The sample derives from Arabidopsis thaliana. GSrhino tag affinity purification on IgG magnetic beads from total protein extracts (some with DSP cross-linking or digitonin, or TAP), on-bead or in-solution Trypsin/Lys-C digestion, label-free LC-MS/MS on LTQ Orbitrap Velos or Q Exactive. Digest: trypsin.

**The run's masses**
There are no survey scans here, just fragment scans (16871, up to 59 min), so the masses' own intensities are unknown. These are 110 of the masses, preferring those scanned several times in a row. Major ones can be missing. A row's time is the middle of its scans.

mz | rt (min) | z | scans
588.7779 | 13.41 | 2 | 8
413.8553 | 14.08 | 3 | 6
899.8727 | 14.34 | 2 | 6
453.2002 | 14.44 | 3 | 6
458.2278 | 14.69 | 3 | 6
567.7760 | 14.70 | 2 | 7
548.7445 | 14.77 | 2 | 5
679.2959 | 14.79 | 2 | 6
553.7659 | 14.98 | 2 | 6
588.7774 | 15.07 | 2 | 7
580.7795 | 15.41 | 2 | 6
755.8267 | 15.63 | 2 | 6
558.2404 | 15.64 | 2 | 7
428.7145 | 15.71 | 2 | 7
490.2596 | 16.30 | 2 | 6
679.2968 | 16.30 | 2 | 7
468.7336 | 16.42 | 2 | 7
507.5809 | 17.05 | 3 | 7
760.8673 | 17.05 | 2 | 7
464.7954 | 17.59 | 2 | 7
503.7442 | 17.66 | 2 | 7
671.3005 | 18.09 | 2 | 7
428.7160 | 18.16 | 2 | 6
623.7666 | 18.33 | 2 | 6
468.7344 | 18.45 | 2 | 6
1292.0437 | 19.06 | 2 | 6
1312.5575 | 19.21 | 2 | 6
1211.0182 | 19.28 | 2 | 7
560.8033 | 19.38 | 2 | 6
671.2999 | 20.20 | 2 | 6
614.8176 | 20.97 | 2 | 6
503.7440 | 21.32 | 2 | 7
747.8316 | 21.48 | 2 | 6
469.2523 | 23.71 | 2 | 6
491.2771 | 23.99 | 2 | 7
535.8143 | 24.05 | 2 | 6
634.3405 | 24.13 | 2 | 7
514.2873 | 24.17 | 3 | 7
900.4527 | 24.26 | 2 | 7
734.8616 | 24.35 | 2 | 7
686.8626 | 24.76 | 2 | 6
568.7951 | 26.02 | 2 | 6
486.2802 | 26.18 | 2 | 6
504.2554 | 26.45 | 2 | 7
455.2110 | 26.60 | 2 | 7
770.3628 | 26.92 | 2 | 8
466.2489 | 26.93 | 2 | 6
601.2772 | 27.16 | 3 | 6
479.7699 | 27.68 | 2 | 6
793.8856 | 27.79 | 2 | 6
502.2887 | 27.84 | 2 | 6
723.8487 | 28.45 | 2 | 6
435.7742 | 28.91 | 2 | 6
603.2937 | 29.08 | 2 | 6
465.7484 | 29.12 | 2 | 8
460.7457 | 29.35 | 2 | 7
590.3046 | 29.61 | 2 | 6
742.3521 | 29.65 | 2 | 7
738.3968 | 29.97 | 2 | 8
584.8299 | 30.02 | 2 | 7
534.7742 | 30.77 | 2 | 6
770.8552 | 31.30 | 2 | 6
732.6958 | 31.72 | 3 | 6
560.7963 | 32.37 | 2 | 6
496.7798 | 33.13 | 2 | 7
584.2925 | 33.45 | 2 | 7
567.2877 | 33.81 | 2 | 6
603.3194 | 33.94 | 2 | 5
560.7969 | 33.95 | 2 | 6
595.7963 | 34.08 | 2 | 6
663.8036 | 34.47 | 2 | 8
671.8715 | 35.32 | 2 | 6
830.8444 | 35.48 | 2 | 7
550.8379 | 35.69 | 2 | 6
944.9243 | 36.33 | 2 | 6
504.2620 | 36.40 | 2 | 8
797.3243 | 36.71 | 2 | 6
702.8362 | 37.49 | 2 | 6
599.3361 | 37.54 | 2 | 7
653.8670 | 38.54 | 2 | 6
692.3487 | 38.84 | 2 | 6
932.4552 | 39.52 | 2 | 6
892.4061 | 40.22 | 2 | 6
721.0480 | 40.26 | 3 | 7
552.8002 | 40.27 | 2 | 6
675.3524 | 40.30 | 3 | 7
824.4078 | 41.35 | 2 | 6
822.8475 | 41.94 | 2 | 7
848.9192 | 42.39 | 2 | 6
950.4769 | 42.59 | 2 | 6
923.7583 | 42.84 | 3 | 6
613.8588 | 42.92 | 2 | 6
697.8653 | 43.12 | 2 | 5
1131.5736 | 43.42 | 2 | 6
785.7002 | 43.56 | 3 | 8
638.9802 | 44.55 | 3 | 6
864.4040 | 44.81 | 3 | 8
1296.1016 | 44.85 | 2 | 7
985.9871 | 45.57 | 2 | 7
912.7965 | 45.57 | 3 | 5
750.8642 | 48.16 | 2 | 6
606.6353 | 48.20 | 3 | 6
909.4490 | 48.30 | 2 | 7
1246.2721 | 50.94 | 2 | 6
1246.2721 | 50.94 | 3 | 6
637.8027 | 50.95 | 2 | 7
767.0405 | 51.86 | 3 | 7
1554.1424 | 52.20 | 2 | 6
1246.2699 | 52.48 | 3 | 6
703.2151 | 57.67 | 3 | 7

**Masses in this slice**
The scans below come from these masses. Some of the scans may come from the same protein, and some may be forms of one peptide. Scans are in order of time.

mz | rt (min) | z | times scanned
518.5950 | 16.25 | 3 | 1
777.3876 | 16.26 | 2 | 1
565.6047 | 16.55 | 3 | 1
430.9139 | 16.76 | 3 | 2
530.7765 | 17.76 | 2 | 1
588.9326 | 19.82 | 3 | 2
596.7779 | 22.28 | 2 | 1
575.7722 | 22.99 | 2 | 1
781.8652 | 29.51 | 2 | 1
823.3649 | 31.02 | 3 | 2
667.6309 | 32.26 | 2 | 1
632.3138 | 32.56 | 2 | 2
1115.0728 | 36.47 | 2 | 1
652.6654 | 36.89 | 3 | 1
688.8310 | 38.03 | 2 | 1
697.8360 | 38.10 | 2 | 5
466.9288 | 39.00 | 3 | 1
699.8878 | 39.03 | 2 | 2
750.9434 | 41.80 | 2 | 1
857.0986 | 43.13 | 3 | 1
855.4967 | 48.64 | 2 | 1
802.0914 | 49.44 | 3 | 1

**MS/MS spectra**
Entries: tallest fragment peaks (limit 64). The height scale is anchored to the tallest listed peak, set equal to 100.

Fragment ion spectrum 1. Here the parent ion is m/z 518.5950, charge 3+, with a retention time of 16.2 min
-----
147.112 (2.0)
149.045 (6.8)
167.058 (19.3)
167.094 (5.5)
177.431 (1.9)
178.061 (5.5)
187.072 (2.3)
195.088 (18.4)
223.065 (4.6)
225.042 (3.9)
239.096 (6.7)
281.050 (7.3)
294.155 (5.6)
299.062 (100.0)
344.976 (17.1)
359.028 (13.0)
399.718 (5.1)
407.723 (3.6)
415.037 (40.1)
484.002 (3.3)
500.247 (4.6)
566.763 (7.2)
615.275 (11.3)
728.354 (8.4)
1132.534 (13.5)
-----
Peak assignments: 147.112 y1 +K, 500.247 y4 +SHE, 615.275 y5 +D, 728.354 y6 +L, 1132.534 y10, 566.763 y10(2+), 195.088 b2 +GH, 294.155 b3 +V, 167.094 a2
First choice: GHVKPGSYLDSHEK
Reliability: firm

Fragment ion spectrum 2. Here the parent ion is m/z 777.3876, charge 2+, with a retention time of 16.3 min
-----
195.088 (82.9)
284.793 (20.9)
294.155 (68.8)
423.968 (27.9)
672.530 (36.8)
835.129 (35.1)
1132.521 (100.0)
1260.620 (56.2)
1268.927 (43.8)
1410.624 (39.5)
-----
Same neutral mass as scan 1, in a different charge state and at about the same time. Recurring here: scan 1's b2, b3 and y10.
Peak assignments: 1132.521 y10, 1260.620 y11 +K, 195.088 b2 +GH, 294.155 b3 +V
First choice: GHVKPGSYLDSHEK
Reliability: tentative

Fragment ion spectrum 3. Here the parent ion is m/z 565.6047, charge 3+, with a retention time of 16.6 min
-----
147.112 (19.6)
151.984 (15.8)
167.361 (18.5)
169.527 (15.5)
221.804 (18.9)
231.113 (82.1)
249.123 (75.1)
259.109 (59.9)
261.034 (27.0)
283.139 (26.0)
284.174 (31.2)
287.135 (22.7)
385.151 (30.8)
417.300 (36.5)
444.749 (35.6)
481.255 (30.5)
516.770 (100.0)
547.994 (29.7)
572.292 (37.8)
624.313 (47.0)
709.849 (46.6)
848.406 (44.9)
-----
Peak assignments: 147.112 y1 +K, 284.174 y2 +H, 848.406 y8, 481.255 y9(2+) +L, 516.770 y10(2+) +A, 624.313 y12(2+) +SQ, 709.849 y14(2+) +GN, 572.292 y11-NH3(2+), 259.109 b2-H2O, 249.123 a2, 287.135 int SQA
First choice: EFGNSQALGGHQNAHK
Reliability: good

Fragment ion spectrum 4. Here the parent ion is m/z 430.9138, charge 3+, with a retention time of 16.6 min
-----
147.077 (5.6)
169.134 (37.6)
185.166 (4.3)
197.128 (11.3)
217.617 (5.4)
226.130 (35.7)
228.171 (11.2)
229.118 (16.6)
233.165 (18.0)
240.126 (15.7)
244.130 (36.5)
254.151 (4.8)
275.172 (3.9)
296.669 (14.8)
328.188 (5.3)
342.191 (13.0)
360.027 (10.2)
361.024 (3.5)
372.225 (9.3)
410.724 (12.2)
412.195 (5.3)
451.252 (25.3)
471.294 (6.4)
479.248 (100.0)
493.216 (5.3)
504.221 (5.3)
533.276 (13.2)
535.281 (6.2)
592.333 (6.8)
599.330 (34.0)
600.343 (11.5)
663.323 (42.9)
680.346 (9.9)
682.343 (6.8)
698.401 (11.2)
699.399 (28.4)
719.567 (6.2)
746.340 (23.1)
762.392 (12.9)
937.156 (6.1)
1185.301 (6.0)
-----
Peak assignments: 147.077 y1 +Q, 244.130 y2 +P, 372.225 y3 +K, 471.294 y4 +V, 600.343 y5 +E, 699.399 y6 +V, 342.191 b3 +RGQ, 479.248 b4 +H, 240.126 b4(2+), 592.333 b5 +I, 296.669 b5(2+), 410.724 b7(2+) +VE, 451.252 b8-H2O(2+), 228.171 int VK, 229.118 int VE, 328.188 int VEV
First choice: RGQHIVEVKPQ
Reliability: firm

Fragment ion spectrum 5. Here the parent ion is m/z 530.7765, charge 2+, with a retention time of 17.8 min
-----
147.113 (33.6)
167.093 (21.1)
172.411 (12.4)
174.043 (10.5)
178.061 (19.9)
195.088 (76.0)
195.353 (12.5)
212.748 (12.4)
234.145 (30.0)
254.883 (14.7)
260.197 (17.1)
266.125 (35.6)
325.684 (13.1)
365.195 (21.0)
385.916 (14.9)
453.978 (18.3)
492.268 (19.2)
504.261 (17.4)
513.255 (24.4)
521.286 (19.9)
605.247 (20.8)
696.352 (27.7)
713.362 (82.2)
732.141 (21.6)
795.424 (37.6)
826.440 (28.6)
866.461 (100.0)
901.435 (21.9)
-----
Peak assignments: 147.113 y1 +K, 260.197 y2 +L, 696.352 y6, 795.424 y7 +V, 866.461 y8 +A, 195.088 b2 +GH, 266.125 b3 +A, 365.195 b4 +V, 167.093 a2
First choice: GHAVYSGELK
Reliability: firm

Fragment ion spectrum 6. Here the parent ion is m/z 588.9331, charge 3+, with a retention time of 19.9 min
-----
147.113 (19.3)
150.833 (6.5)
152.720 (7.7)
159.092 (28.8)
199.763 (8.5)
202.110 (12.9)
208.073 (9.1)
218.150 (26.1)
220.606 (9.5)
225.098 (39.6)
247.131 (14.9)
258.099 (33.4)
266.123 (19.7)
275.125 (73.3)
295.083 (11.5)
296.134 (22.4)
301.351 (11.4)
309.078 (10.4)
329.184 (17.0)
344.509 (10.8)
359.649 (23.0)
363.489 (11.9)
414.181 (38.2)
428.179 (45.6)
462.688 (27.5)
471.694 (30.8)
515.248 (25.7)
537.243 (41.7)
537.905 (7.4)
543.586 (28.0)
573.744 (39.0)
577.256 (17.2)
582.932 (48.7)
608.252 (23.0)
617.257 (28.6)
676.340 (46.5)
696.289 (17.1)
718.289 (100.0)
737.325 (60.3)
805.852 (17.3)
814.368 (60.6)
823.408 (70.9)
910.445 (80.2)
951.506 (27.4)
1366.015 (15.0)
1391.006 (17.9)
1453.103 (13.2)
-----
Peak assignments: 147.113 y1 +K, 218.150 y2 +A, 676.340 y6, 823.408 y7 +F, 910.445 y8 +S, 814.368 y14(2+), 275.125 b2 +HH, 718.289 b6, 359.649 b6(2+), 428.179 b7(2+) +H, 471.694 b8(2+) +S, 573.744 b10(2+) +FG, 617.257 b11(2+) +S, 329.184 y3-NH3, 515.248 y9-H2O(2+), 737.325 y13-NH3(2+), 805.852 y14-NH3(2+), 462.688 b8-H2O(2+), 608.252 b11-H2O(2+), 247.131 a2, 582.932 precursor-H2O(3+), 225.098 int HS, 266.123 int HQ, 159.092 imm(W)
First choice: HHQEADHSFGSWQAK
Reliability: firm

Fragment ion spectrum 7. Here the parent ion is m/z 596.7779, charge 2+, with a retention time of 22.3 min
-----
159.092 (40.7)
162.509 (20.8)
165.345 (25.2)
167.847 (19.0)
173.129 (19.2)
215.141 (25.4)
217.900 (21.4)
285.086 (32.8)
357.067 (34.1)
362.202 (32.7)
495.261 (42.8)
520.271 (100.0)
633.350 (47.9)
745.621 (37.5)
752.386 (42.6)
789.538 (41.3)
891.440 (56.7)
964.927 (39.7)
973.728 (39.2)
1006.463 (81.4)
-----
Peak assignments: 362.202 y3 +SQK, 520.271 y5 +SA, 633.350 y6 +I, 891.440 y8 +EE, 1006.463 y9 +D, 159.092 imm(W)
First choice: WDEEISASQK
Reliability: firm

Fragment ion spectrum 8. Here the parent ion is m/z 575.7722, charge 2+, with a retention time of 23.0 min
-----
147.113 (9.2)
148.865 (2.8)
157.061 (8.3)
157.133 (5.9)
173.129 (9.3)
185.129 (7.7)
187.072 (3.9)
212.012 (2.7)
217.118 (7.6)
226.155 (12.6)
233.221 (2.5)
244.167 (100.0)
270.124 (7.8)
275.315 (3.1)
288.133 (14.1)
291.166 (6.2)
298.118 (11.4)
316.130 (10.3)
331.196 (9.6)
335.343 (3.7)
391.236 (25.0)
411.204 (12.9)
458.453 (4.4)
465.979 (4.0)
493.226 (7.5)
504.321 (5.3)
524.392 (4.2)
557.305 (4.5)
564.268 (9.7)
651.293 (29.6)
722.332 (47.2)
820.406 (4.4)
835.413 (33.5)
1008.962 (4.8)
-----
Peak assignments: 147.113 y1 +K, 291.166 y3 +GS, 493.226 y5 +SD, 564.268 y6 +A, 651.293 y7 +S, 722.332 y8 +A, 835.413 y9 +L, 316.130 b2 +EW, 217.118 y2-NH3, 298.118 b2-H2O, 411.204 b3-H2O, 288.133 a2, 157.133 int LA-CO, 185.129 int LA
First choice: EWLASASDGSK
Reliability: firm

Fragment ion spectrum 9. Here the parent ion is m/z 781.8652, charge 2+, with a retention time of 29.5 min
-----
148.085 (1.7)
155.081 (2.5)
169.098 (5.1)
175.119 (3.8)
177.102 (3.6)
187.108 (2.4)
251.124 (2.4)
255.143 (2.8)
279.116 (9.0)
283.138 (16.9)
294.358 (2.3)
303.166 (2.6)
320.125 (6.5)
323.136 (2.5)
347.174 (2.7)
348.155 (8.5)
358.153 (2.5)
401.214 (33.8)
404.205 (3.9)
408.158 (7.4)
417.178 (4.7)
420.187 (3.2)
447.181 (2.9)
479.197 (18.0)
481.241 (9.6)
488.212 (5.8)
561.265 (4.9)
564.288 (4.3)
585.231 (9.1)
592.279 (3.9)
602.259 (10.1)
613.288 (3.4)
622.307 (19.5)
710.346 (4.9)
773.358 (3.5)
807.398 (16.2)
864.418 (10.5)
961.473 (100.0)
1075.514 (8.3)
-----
Peak assignments: 175.119 y1 +R, 401.214 y3 +PE, 613.288 y5 +PD, 710.346 y6 +P, 807.398 y7 +P, 404.205 y7(2+), 864.418 y8 +G, 961.473 y9 +P, 481.241 y9(2+), 1075.514 y10 +N, 622.307 y12(2+) +PA, 320.125 b3 +GFD, 417.178 b4 +P, 488.212 b5 +A, 602.259 b6 +N, 585.231 b6-NH3, 177.102 a2, 773.358 precursor-NH3(2+), 155.081 int PG, 169.098 int PA, 283.138 int PAN, 561.265 int PGPPPD
First choice: GFDPANPGPPPDPER
Reliability: firm

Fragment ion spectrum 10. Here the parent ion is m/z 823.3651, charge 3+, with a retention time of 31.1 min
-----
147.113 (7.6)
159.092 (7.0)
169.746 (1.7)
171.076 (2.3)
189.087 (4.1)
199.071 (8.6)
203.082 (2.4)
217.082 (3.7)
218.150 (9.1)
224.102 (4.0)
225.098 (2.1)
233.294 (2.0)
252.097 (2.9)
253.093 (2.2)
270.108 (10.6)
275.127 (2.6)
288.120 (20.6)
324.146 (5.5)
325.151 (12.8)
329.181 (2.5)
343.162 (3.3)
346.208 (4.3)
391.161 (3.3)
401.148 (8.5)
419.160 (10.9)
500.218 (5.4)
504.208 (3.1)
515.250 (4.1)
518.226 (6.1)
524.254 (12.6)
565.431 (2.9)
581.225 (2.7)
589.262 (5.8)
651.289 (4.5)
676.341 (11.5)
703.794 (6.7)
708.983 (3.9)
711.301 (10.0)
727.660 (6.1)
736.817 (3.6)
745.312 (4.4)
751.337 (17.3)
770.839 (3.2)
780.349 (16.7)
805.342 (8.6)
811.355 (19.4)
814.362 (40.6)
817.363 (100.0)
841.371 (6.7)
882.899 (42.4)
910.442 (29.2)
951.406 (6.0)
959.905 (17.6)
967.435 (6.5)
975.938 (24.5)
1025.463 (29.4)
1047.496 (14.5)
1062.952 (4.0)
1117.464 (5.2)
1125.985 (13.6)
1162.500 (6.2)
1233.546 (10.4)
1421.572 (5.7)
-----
Compared with scan 6, the neutral mass is about 703.30 Da heavier. Recurring here: scan 6's y1, y2, y6, y8 and y14(2+). Shifted by that mass, divided by the ion's charge: that scan's b6 to 1421.572 (b12 here), b6(2+) to 711.301 (b12(2+) here).
Peak assignments: 147.113 y1 +K, 218.150 y2 +A, 346.208 y3 +Q, 676.341 y6 +GSW, 910.442 y8 +SF, 1047.496 y9 +H, 524.254 y9(2+), 1233.546 y11 +AD, 814.362 y14(2+) +HQE, 882.899 y15(2+) +H, 975.938 y16(2+) +W, 1025.463 y17(2+) +V, 727.660 y18(3+) +M, 751.337 y19(3+) +A, 780.349 y20(3+) +S, 217.082 b2 +ES, 288.120 b3 +A, 419.160 b4 +M, 518.226 b5 +V, 841.371 b7 +WH, 1421.572 b12, 711.301 b12(2+), 1125.985 b19(2+), 329.181 y3-NH3, 515.250 y9-H2O(2+), 967.435 y16-NH3(2+), 199.071 b2-H2O, 270.108 b3-H2O, 401.148 b4-H2O, 500.218 b5-H2O, 959.905 b17-H2O(2+), 1117.464 b19-NH3(2+), 189.087 a2, 817.363 precursor-H2O(3+), 225.098 int HS, 253.093 int DH, 275.127 int HH, 324.146 int WH, 589.262 int WHHQ, 159.092 imm(W)
First choice: ESAMVWHHQEADHSFGSWQAK
Reliability: firm

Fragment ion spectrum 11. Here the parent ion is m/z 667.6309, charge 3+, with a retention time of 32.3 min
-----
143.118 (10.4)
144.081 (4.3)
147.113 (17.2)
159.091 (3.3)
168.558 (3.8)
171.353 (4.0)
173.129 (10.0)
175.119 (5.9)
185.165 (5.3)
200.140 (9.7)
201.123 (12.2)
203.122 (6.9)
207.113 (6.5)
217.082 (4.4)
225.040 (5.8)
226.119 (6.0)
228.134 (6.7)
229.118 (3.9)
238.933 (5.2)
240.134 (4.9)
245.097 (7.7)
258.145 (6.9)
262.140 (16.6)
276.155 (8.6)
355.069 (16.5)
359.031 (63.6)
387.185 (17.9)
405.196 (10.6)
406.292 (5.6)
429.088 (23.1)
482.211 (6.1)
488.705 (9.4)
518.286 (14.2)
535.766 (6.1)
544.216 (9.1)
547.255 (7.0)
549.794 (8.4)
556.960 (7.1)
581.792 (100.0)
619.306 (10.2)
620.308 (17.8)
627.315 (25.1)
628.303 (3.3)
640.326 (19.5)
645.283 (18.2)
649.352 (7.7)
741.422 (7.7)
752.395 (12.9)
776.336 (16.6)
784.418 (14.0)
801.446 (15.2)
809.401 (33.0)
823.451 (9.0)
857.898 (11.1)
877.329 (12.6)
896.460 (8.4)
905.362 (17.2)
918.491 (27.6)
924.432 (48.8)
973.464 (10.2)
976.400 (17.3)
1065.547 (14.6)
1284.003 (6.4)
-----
Peak assignments: 147.113 y1 +K, 276.155 y2 +E, 405.196 y3 +E, 518.286 y4 +I, 752.395 y6 +SF, 809.401 y7 +G, 924.432 y8 +D, 482.211 b4, 645.283 b5 +Y, 905.362 b7 +ME, 976.400 b8 +A, 488.705 b8(2+), 258.145 y2-H2O, 387.185 y3-H2O, 203.122 a2
First choice: VMNHYMEATDGSFIEEK
Reliability: firm

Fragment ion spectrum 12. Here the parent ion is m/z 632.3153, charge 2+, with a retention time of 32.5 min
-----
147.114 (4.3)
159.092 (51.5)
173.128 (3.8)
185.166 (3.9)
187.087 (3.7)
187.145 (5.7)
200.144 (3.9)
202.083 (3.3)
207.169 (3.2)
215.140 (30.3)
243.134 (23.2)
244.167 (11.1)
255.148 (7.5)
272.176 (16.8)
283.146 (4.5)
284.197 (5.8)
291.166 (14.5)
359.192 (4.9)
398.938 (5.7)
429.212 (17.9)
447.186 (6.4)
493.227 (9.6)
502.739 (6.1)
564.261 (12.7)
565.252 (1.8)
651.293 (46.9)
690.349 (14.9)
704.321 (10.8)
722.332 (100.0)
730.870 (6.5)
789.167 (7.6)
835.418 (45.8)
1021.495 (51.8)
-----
Against scan 8, the neutral mass is about 113.09 Da heavier. The peaks in common include that scan's y1, y3, y5, y6, y7, y8 and y9. Moved by the same mass: scan 8's b2 to 429.212 (b3 here).
Peak assignments: 147.114 y1 +K, 291.166 y3 +GS, 493.227 y5 +SD, 564.261 y6 +A, 651.293 y7 +S, 722.332 y8 +A, 835.418 y9 +L, 1021.495 y10 +W, 243.134 b2 +LE, 429.212 b3 +W, 704.321 y8-H2O, 502.739 y10-NH3(2+), 215.140 a2, 159.092 imm(W)
First choice: LEWLASASDGSK
Reliability: firm

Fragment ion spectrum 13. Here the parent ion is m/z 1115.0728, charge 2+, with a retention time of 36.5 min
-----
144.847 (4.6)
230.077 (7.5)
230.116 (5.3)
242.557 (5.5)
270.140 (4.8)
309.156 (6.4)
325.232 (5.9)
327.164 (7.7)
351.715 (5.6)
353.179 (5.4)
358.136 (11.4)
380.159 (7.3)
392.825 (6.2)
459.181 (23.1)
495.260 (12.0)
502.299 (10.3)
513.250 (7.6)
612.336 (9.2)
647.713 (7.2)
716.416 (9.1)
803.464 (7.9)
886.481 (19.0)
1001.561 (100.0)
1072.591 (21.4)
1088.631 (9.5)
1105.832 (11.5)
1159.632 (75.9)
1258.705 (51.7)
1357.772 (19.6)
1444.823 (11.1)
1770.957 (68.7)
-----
Peak assignments: 502.299 y4, 803.464 y7 +STL, 1001.561 y9 +PT, 1072.591 y10 +A, 1159.632 y11 +S, 1258.705 y12 +V, 1357.772 y13 +V, 1770.957 y17, 230.077 b2 +DN, 358.136 b3 +Q, 459.181 b4 +T, 309.156 int QTP-H2O, 327.164 int QTP, 612.336 int PTQSVV
First choice: DNQTPTQSVVSAPTSTLQNLK
Reliability: firm

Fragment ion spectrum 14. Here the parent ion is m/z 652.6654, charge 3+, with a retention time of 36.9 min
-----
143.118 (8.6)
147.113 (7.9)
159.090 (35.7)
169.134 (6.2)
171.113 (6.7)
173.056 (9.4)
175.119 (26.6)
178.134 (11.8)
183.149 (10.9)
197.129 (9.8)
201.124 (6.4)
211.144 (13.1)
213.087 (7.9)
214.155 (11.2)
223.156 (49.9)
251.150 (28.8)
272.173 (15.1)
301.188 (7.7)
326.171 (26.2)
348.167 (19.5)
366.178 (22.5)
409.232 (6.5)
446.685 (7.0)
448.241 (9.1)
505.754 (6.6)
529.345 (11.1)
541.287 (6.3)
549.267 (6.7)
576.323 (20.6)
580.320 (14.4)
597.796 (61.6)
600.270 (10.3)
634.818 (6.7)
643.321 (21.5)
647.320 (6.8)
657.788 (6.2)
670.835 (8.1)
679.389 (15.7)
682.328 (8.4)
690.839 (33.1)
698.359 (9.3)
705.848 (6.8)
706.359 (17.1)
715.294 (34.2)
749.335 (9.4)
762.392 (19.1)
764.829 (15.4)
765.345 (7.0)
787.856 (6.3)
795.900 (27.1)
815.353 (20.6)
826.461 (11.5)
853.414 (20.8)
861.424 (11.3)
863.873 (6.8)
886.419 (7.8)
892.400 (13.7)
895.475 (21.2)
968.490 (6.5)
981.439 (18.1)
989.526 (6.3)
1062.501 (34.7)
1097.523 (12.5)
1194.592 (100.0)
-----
Peak assignments: 175.119 y1 +R, 529.345 y4 +QLL, 895.475 y7 +HND, 448.241 y7(2+), 505.754 y8(2+) +D, 1097.523 y9 +S, 549.267 y9(2+), 1194.592 y10 +P, 597.796 y10(2+), 690.839 y11(2+) +W, 795.900 y13(2+) +PL, 853.414 y14(2+) +D, 251.150 b2 +HI, 366.178 b3 +D, 576.323 b5 +PL, 762.392 b6 +W, 682.328 y11-NH3(2+), 348.167 b3-H2O, 223.156 a2, 183.149 int PL-CO, 211.144 int PL, 213.087 int DP, 326.171 int IDP, 159.090 imm(W)
First choice: HIDPLWPSDHNDQLLR
Reliability: firm

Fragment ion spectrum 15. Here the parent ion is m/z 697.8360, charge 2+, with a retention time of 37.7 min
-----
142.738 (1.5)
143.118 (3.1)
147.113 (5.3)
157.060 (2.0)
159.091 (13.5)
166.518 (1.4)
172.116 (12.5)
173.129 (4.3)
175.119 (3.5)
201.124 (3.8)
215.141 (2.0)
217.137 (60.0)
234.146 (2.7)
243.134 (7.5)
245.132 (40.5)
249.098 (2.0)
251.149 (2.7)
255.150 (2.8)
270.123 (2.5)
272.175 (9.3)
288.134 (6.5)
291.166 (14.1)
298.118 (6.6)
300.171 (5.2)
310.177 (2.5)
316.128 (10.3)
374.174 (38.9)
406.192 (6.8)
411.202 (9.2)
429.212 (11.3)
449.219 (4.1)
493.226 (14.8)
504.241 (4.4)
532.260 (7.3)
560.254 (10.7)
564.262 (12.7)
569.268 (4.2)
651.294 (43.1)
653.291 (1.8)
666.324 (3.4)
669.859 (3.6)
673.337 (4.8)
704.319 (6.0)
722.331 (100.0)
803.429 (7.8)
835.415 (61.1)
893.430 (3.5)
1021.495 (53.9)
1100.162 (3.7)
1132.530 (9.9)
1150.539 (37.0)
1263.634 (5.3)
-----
Relative to scan 12, this peptide measures about 131.04 Da heavier. The peaks in common include that scan's y1, y3, y5, y6, y7, y8, y9 and y10. Moved by the same mass: scan 12's b2 to 374.174 (b3 here), b3 to 560.254 (b4 here).
Peak assignments: 147.113 y1 +K, 234.146 y2 +S, 291.166 y3 +G, 406.192 y4 +D, 493.226 y5 +S, 564.262 y6 +A, 651.294 y7 +S, 722.331 y8 +A, 835.415 y9 +L, 1021.495 y10 +W, 1150.539 y11 +E, 245.132 b2 +ML, 374.174 b3 +E, 560.254 b4 +W, 673.337 b5 +L, 704.319 y8-H2O, 1132.530 y11-H2O, 217.137 a2, 532.260 a4, 215.141 int LE-CO, 243.134 int LE, 272.175 int WL-CO, 288.134 int EW-CO, 298.118 int EW-H2O, 300.171 int WL, 316.128 int EW, 411.202 int LEW-H2O, 429.212 int LEW, 159.091 imm(W)
First choice: MLEWLASASDGSK
Reliability: firm

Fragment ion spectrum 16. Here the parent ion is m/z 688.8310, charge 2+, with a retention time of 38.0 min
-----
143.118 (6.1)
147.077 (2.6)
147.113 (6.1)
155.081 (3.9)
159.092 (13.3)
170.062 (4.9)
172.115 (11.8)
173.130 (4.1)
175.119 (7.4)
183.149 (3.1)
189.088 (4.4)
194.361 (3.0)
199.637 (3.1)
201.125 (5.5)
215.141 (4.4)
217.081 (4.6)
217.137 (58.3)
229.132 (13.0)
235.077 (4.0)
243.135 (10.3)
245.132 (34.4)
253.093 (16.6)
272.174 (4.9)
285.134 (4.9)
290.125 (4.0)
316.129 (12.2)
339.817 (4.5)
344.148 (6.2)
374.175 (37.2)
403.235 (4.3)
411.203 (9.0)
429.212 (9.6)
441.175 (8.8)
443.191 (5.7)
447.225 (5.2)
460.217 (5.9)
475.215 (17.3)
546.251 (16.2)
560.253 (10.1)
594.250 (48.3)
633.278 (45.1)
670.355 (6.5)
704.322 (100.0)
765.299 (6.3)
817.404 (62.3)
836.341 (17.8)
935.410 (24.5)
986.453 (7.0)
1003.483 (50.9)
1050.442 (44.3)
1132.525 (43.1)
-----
Peak assignments: 147.113 y1 +K, 475.215 y5, 546.251 y6 +A, 633.278 y7 +S, 704.322 y8 +A, 817.404 y9 +L, 1003.483 y10 +W, 1132.525 y11 +E, 245.132 b2 +ML, 374.175 b3 +E, 560.253 b4 +W, 344.148 y8-NH3(2+), 986.453 y10-NH3, 217.137 a2, 215.141 int LE-CO, 243.135 int LE, 316.129 int EW, 411.203 int LEW-H2O, 429.212 int LEW, 159.092 imm(W)
First choice: MLEWLASASD(-h2o)GSK
Reliability: tentative
Other contenders: MLEWLASAS(-h2o)DGSK - speculative; MLEWLASASDGS(-h2o)K - speculative

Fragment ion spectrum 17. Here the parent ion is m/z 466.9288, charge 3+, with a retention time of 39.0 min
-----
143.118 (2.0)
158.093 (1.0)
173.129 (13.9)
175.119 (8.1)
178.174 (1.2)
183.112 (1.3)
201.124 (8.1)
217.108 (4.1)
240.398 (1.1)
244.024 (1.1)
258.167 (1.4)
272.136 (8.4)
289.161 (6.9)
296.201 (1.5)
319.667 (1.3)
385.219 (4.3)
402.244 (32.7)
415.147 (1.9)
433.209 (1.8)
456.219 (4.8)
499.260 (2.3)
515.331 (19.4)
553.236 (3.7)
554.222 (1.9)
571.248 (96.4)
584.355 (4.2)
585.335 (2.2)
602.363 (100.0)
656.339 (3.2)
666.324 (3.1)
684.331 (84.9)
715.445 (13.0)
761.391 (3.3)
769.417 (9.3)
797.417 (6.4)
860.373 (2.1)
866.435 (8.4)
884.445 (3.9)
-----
Peak assignments: 175.119 y1 +R, 289.161 y2 +N, 402.244 y3 +L, 515.331 y4 +L, 258.167 y4(2+), 602.363 y5 +S, 715.445 y6 +I, 456.219 b4, 571.248 b5 +D, 684.331 b6 +L, 797.417 b7 +I, 884.445 b8 +S, 158.093 y1-NH3, 272.136 y2-NH3, 385.219 y3-NH3, 584.355 y5-H2O, 585.335 y5-NH3, 553.236 b5-H2O, 554.222 b5-NH3, 666.324 b6-H2O, 866.435 b8-H2O, 656.339 a6, 769.417 a7, 173.129 int IS-CO, 183.112 int IS-H2O, 201.124 int IS, 415.147 int PSDD
First choice: RPSDDLISLLNR
Reliability: firm

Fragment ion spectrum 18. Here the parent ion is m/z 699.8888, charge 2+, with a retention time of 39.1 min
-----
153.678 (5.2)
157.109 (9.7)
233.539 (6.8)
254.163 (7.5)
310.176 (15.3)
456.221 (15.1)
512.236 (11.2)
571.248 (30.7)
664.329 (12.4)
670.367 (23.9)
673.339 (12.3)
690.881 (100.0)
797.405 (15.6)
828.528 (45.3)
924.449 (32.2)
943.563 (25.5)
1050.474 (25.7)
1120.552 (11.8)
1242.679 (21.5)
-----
Same neutral mass as scan 17, at another charge and at about the same time. Recurring here: scan 17's b4, b5 and b7.
Peak assignments: 828.528 y7, 943.563 y8 +D, 1242.679 y11 +PSD, 254.163 b2 +RP, 456.221 b4 +SD, 571.248 b5 +D, 797.405 b7 +LI, 157.109 y1-H2O, 690.881 precursor-H2O(2+)
First choice: RPSDDLISLLNR
Reliability: good

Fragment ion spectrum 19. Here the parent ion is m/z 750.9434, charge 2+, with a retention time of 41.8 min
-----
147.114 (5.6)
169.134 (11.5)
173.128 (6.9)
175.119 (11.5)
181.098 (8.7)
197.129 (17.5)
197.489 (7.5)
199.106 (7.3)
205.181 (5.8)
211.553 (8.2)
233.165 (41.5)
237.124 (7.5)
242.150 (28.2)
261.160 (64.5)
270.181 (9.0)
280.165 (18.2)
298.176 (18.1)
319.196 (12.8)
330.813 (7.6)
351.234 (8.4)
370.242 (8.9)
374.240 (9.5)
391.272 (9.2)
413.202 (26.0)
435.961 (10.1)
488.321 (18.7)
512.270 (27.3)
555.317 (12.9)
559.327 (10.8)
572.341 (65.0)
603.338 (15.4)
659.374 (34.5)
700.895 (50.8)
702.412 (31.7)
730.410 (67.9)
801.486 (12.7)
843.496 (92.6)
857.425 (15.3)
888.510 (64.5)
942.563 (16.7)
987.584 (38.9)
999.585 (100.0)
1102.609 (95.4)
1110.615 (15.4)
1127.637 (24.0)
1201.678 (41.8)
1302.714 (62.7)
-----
Peak assignments: 147.114 y1 +K, 319.196 y3 +TA, 572.341 y6 +PGV, 659.374 y7 +S, 730.410 y8 +A, 843.496 y9 +I, 942.563 y10 +V, 999.585 y11 +G, 1127.637 y12 +Q, 261.160 b2 +FL, 559.327 b5 +LQG, 555.317 y6-NH3, 1110.615 y12-NH3, 233.165 a2, 242.150 int LQ, 270.181 int GVI
First choice: FLLQGVIASPGVTAK
Reliability: firm
Likely co-fragmented peptide: VPTVDVSVVDLTVR/2 at m/z 749.93, with 175.119 y1, 197.129 b2, 298.176 b3, 488.321 y4, 512.270 b5, 702.412 y6, 801.486 y7, 888.510 y8, 987.584 y9, 1102.609 y10, 1201.678 y11

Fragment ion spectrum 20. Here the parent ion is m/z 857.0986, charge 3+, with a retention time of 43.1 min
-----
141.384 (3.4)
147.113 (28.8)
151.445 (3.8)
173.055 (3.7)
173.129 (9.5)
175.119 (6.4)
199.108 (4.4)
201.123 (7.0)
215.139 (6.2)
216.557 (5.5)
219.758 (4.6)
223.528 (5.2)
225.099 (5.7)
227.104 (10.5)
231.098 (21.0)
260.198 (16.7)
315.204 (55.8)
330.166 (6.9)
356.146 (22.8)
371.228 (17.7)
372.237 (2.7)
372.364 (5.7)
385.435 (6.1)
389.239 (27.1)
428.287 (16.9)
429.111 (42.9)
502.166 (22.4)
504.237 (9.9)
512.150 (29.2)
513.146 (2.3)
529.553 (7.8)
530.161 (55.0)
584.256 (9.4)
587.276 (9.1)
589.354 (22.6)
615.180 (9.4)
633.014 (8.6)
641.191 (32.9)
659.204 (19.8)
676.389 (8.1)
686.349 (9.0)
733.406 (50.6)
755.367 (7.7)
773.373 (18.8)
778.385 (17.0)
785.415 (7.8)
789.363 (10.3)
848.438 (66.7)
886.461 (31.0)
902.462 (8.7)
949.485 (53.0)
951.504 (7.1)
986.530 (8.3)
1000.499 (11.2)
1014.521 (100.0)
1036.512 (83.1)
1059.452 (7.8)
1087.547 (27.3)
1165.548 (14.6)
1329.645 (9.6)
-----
Peak assignments: 147.113 y1 +K, 315.204 y3 +PA, 428.287 y4 +L, 1087.547 y10, 1329.645 y12 +EL, 778.385 y14(2+) +PE, 587.276 b5, 686.349 b6 +V, 773.373 b7 +S, 886.461 b8 +L, 1014.521 b9 +Q, 201.123 y2-NH3, 755.367 b7-H2O, 986.530 a9, 356.146 int PEE, 584.256 int PEELD
First choice: TDRVDVSLQPEELDAMENVLPAK
Reliability: good

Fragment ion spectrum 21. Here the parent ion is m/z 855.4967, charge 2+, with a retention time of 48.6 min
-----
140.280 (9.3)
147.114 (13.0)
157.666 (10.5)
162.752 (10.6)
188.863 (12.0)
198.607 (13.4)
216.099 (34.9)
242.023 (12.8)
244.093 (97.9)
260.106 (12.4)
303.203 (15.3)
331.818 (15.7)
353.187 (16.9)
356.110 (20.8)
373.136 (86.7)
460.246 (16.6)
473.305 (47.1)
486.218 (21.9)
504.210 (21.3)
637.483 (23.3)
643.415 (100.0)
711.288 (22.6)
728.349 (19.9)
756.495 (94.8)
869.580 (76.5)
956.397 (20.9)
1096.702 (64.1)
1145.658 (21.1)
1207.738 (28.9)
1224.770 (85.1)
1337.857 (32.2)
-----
Peak assignments: 147.114 y1 +K, 303.203 y3 +GV, 473.305 y5 +GL, 643.415 y7 +GL, 756.495 y8 +L, 869.580 y9 +I, 1096.702 y11 +NL, 1224.770 y12 +Q, 1337.857 y13 +I, 244.093 b2 +NE, 373.136 b3 +E, 486.218 b4 +I, 1207.738 y12-NH3, 356.110 b3-NH3, 711.288 b6-NH3, 216.099 a2
First choice: NEEIQNLILGLGLGVK
Reliability: firm

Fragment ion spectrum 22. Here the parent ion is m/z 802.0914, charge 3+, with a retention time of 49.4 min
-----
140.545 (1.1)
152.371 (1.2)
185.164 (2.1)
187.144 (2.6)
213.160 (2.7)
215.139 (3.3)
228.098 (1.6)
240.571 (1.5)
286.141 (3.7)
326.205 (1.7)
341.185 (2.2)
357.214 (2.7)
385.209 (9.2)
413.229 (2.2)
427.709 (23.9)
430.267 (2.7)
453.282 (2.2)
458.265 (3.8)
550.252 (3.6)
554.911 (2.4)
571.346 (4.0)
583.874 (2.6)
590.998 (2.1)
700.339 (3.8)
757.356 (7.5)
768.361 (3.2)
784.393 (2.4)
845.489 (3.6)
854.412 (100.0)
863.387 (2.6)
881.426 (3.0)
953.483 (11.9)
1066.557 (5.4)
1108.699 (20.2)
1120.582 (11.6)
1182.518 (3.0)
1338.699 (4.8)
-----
Peak assignments: 413.229 y3 +HTR, 700.339 y6 +SEA, 757.356 y7 +G, 854.412 y8 +P, 427.709 y8(2+), 953.483 y9 +V, 1066.557 y10 +L, 215.139 b2 +LT, 458.265 b5 +GSV, 571.346 b6 +I, 1120.582 b11, 1338.699 b13 +FA, 341.185 b4-H2O, 187.144 a2, 430.267 a5, 185.164 int VI-CO, 213.160 int VI, 357.214 int GSVI
First choice: LTGSVISSFLDFALVPGSEAHTR
Reliability: good

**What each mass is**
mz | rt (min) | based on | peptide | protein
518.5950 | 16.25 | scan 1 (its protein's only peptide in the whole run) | GHVKPGSYLDSHEK | MIF21.13 (rests on one peptide)
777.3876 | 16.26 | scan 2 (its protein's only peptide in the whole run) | GHVKPGSYLDSHEK (uncertain) | MIF21.13, if the peptide is right (rests on one peptide)
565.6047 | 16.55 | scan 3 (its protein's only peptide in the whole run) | EFGNSQALGGHQNAHK | GIS3 (rests on one peptide)
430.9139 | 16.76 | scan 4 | RGQHIVEVKPQ | TPS11 (or a close relative)
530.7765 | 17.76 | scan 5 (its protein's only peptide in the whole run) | GHAVYSGELK | hypothetical protein (A0A7G2FN03) (rests on one peptide)
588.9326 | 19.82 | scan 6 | HHQEADHSFGSWQAK | TPS11
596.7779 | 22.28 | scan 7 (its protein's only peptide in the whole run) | WDEEISASQK | UBP23 (rests on one peptide)
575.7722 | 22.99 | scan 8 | EWLASASDGSK | TPS11
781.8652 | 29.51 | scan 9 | GFDPANPGPPPDPER | Signal recognition particle subunit SRP72 (Q9FXD4)
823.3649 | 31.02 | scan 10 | ESAMVWHHQEADHSFGSWQAK | TPS11
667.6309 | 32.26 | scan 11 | VMNHYMEATDGSFIEEK | TPS11
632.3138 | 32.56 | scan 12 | LEWLASASDGSK | TPS11
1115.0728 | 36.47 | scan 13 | DNQTPTQSVVSAPTSTLQNLK | RPN3B
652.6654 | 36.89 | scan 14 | HIDPLWPSDHNDQLLR | GYF domain-containing protein (F4I983)
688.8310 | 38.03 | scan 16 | MLEWLASASD(-h2o)GSK (site uncertain) | TPS11
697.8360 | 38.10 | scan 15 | MLEWLASASDGSK | TPS11
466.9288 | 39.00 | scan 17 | RPSDDLISLLNR | TPS11
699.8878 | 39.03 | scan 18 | RPSDDLISLLNR | TPS11
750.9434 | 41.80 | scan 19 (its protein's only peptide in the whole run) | FLLQGVIASPGVTAK | PVA11 (rests on one peptide)
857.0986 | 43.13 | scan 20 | TDRVDVSLQPEELDAMENVLPAK | Proline-rich spliceosome-associated (PSP) family protein (A0A1P8B4Y6)
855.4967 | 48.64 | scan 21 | NEEIQNLILGLGLGVK | GYRBM (or a close relative)
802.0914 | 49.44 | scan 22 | LTGSVISSFLDFALVPGSEAHTR | RPN3B

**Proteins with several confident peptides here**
- Scans 4, 6, 8, 10, 11, 12, 15, 16, 17 and 18: 8 peptides of Probable alpha,alpha-trehalose-phosphate synthase [UDP-forming] 11 (TPS11, Q9ZV48). These scans cover residues 603-614, 680-717, 736-746 and 827-839 of its 862 residues. 1 of the peptides could also come from a close relative.
- Scans 13 and 22: 2 peptides of 26S proteasome non-ATPase regulatory subunit 3 homolog B (RPN3B, Q9LQR8). These scans cover residues 9-29 and 61-83 of its 487 residues.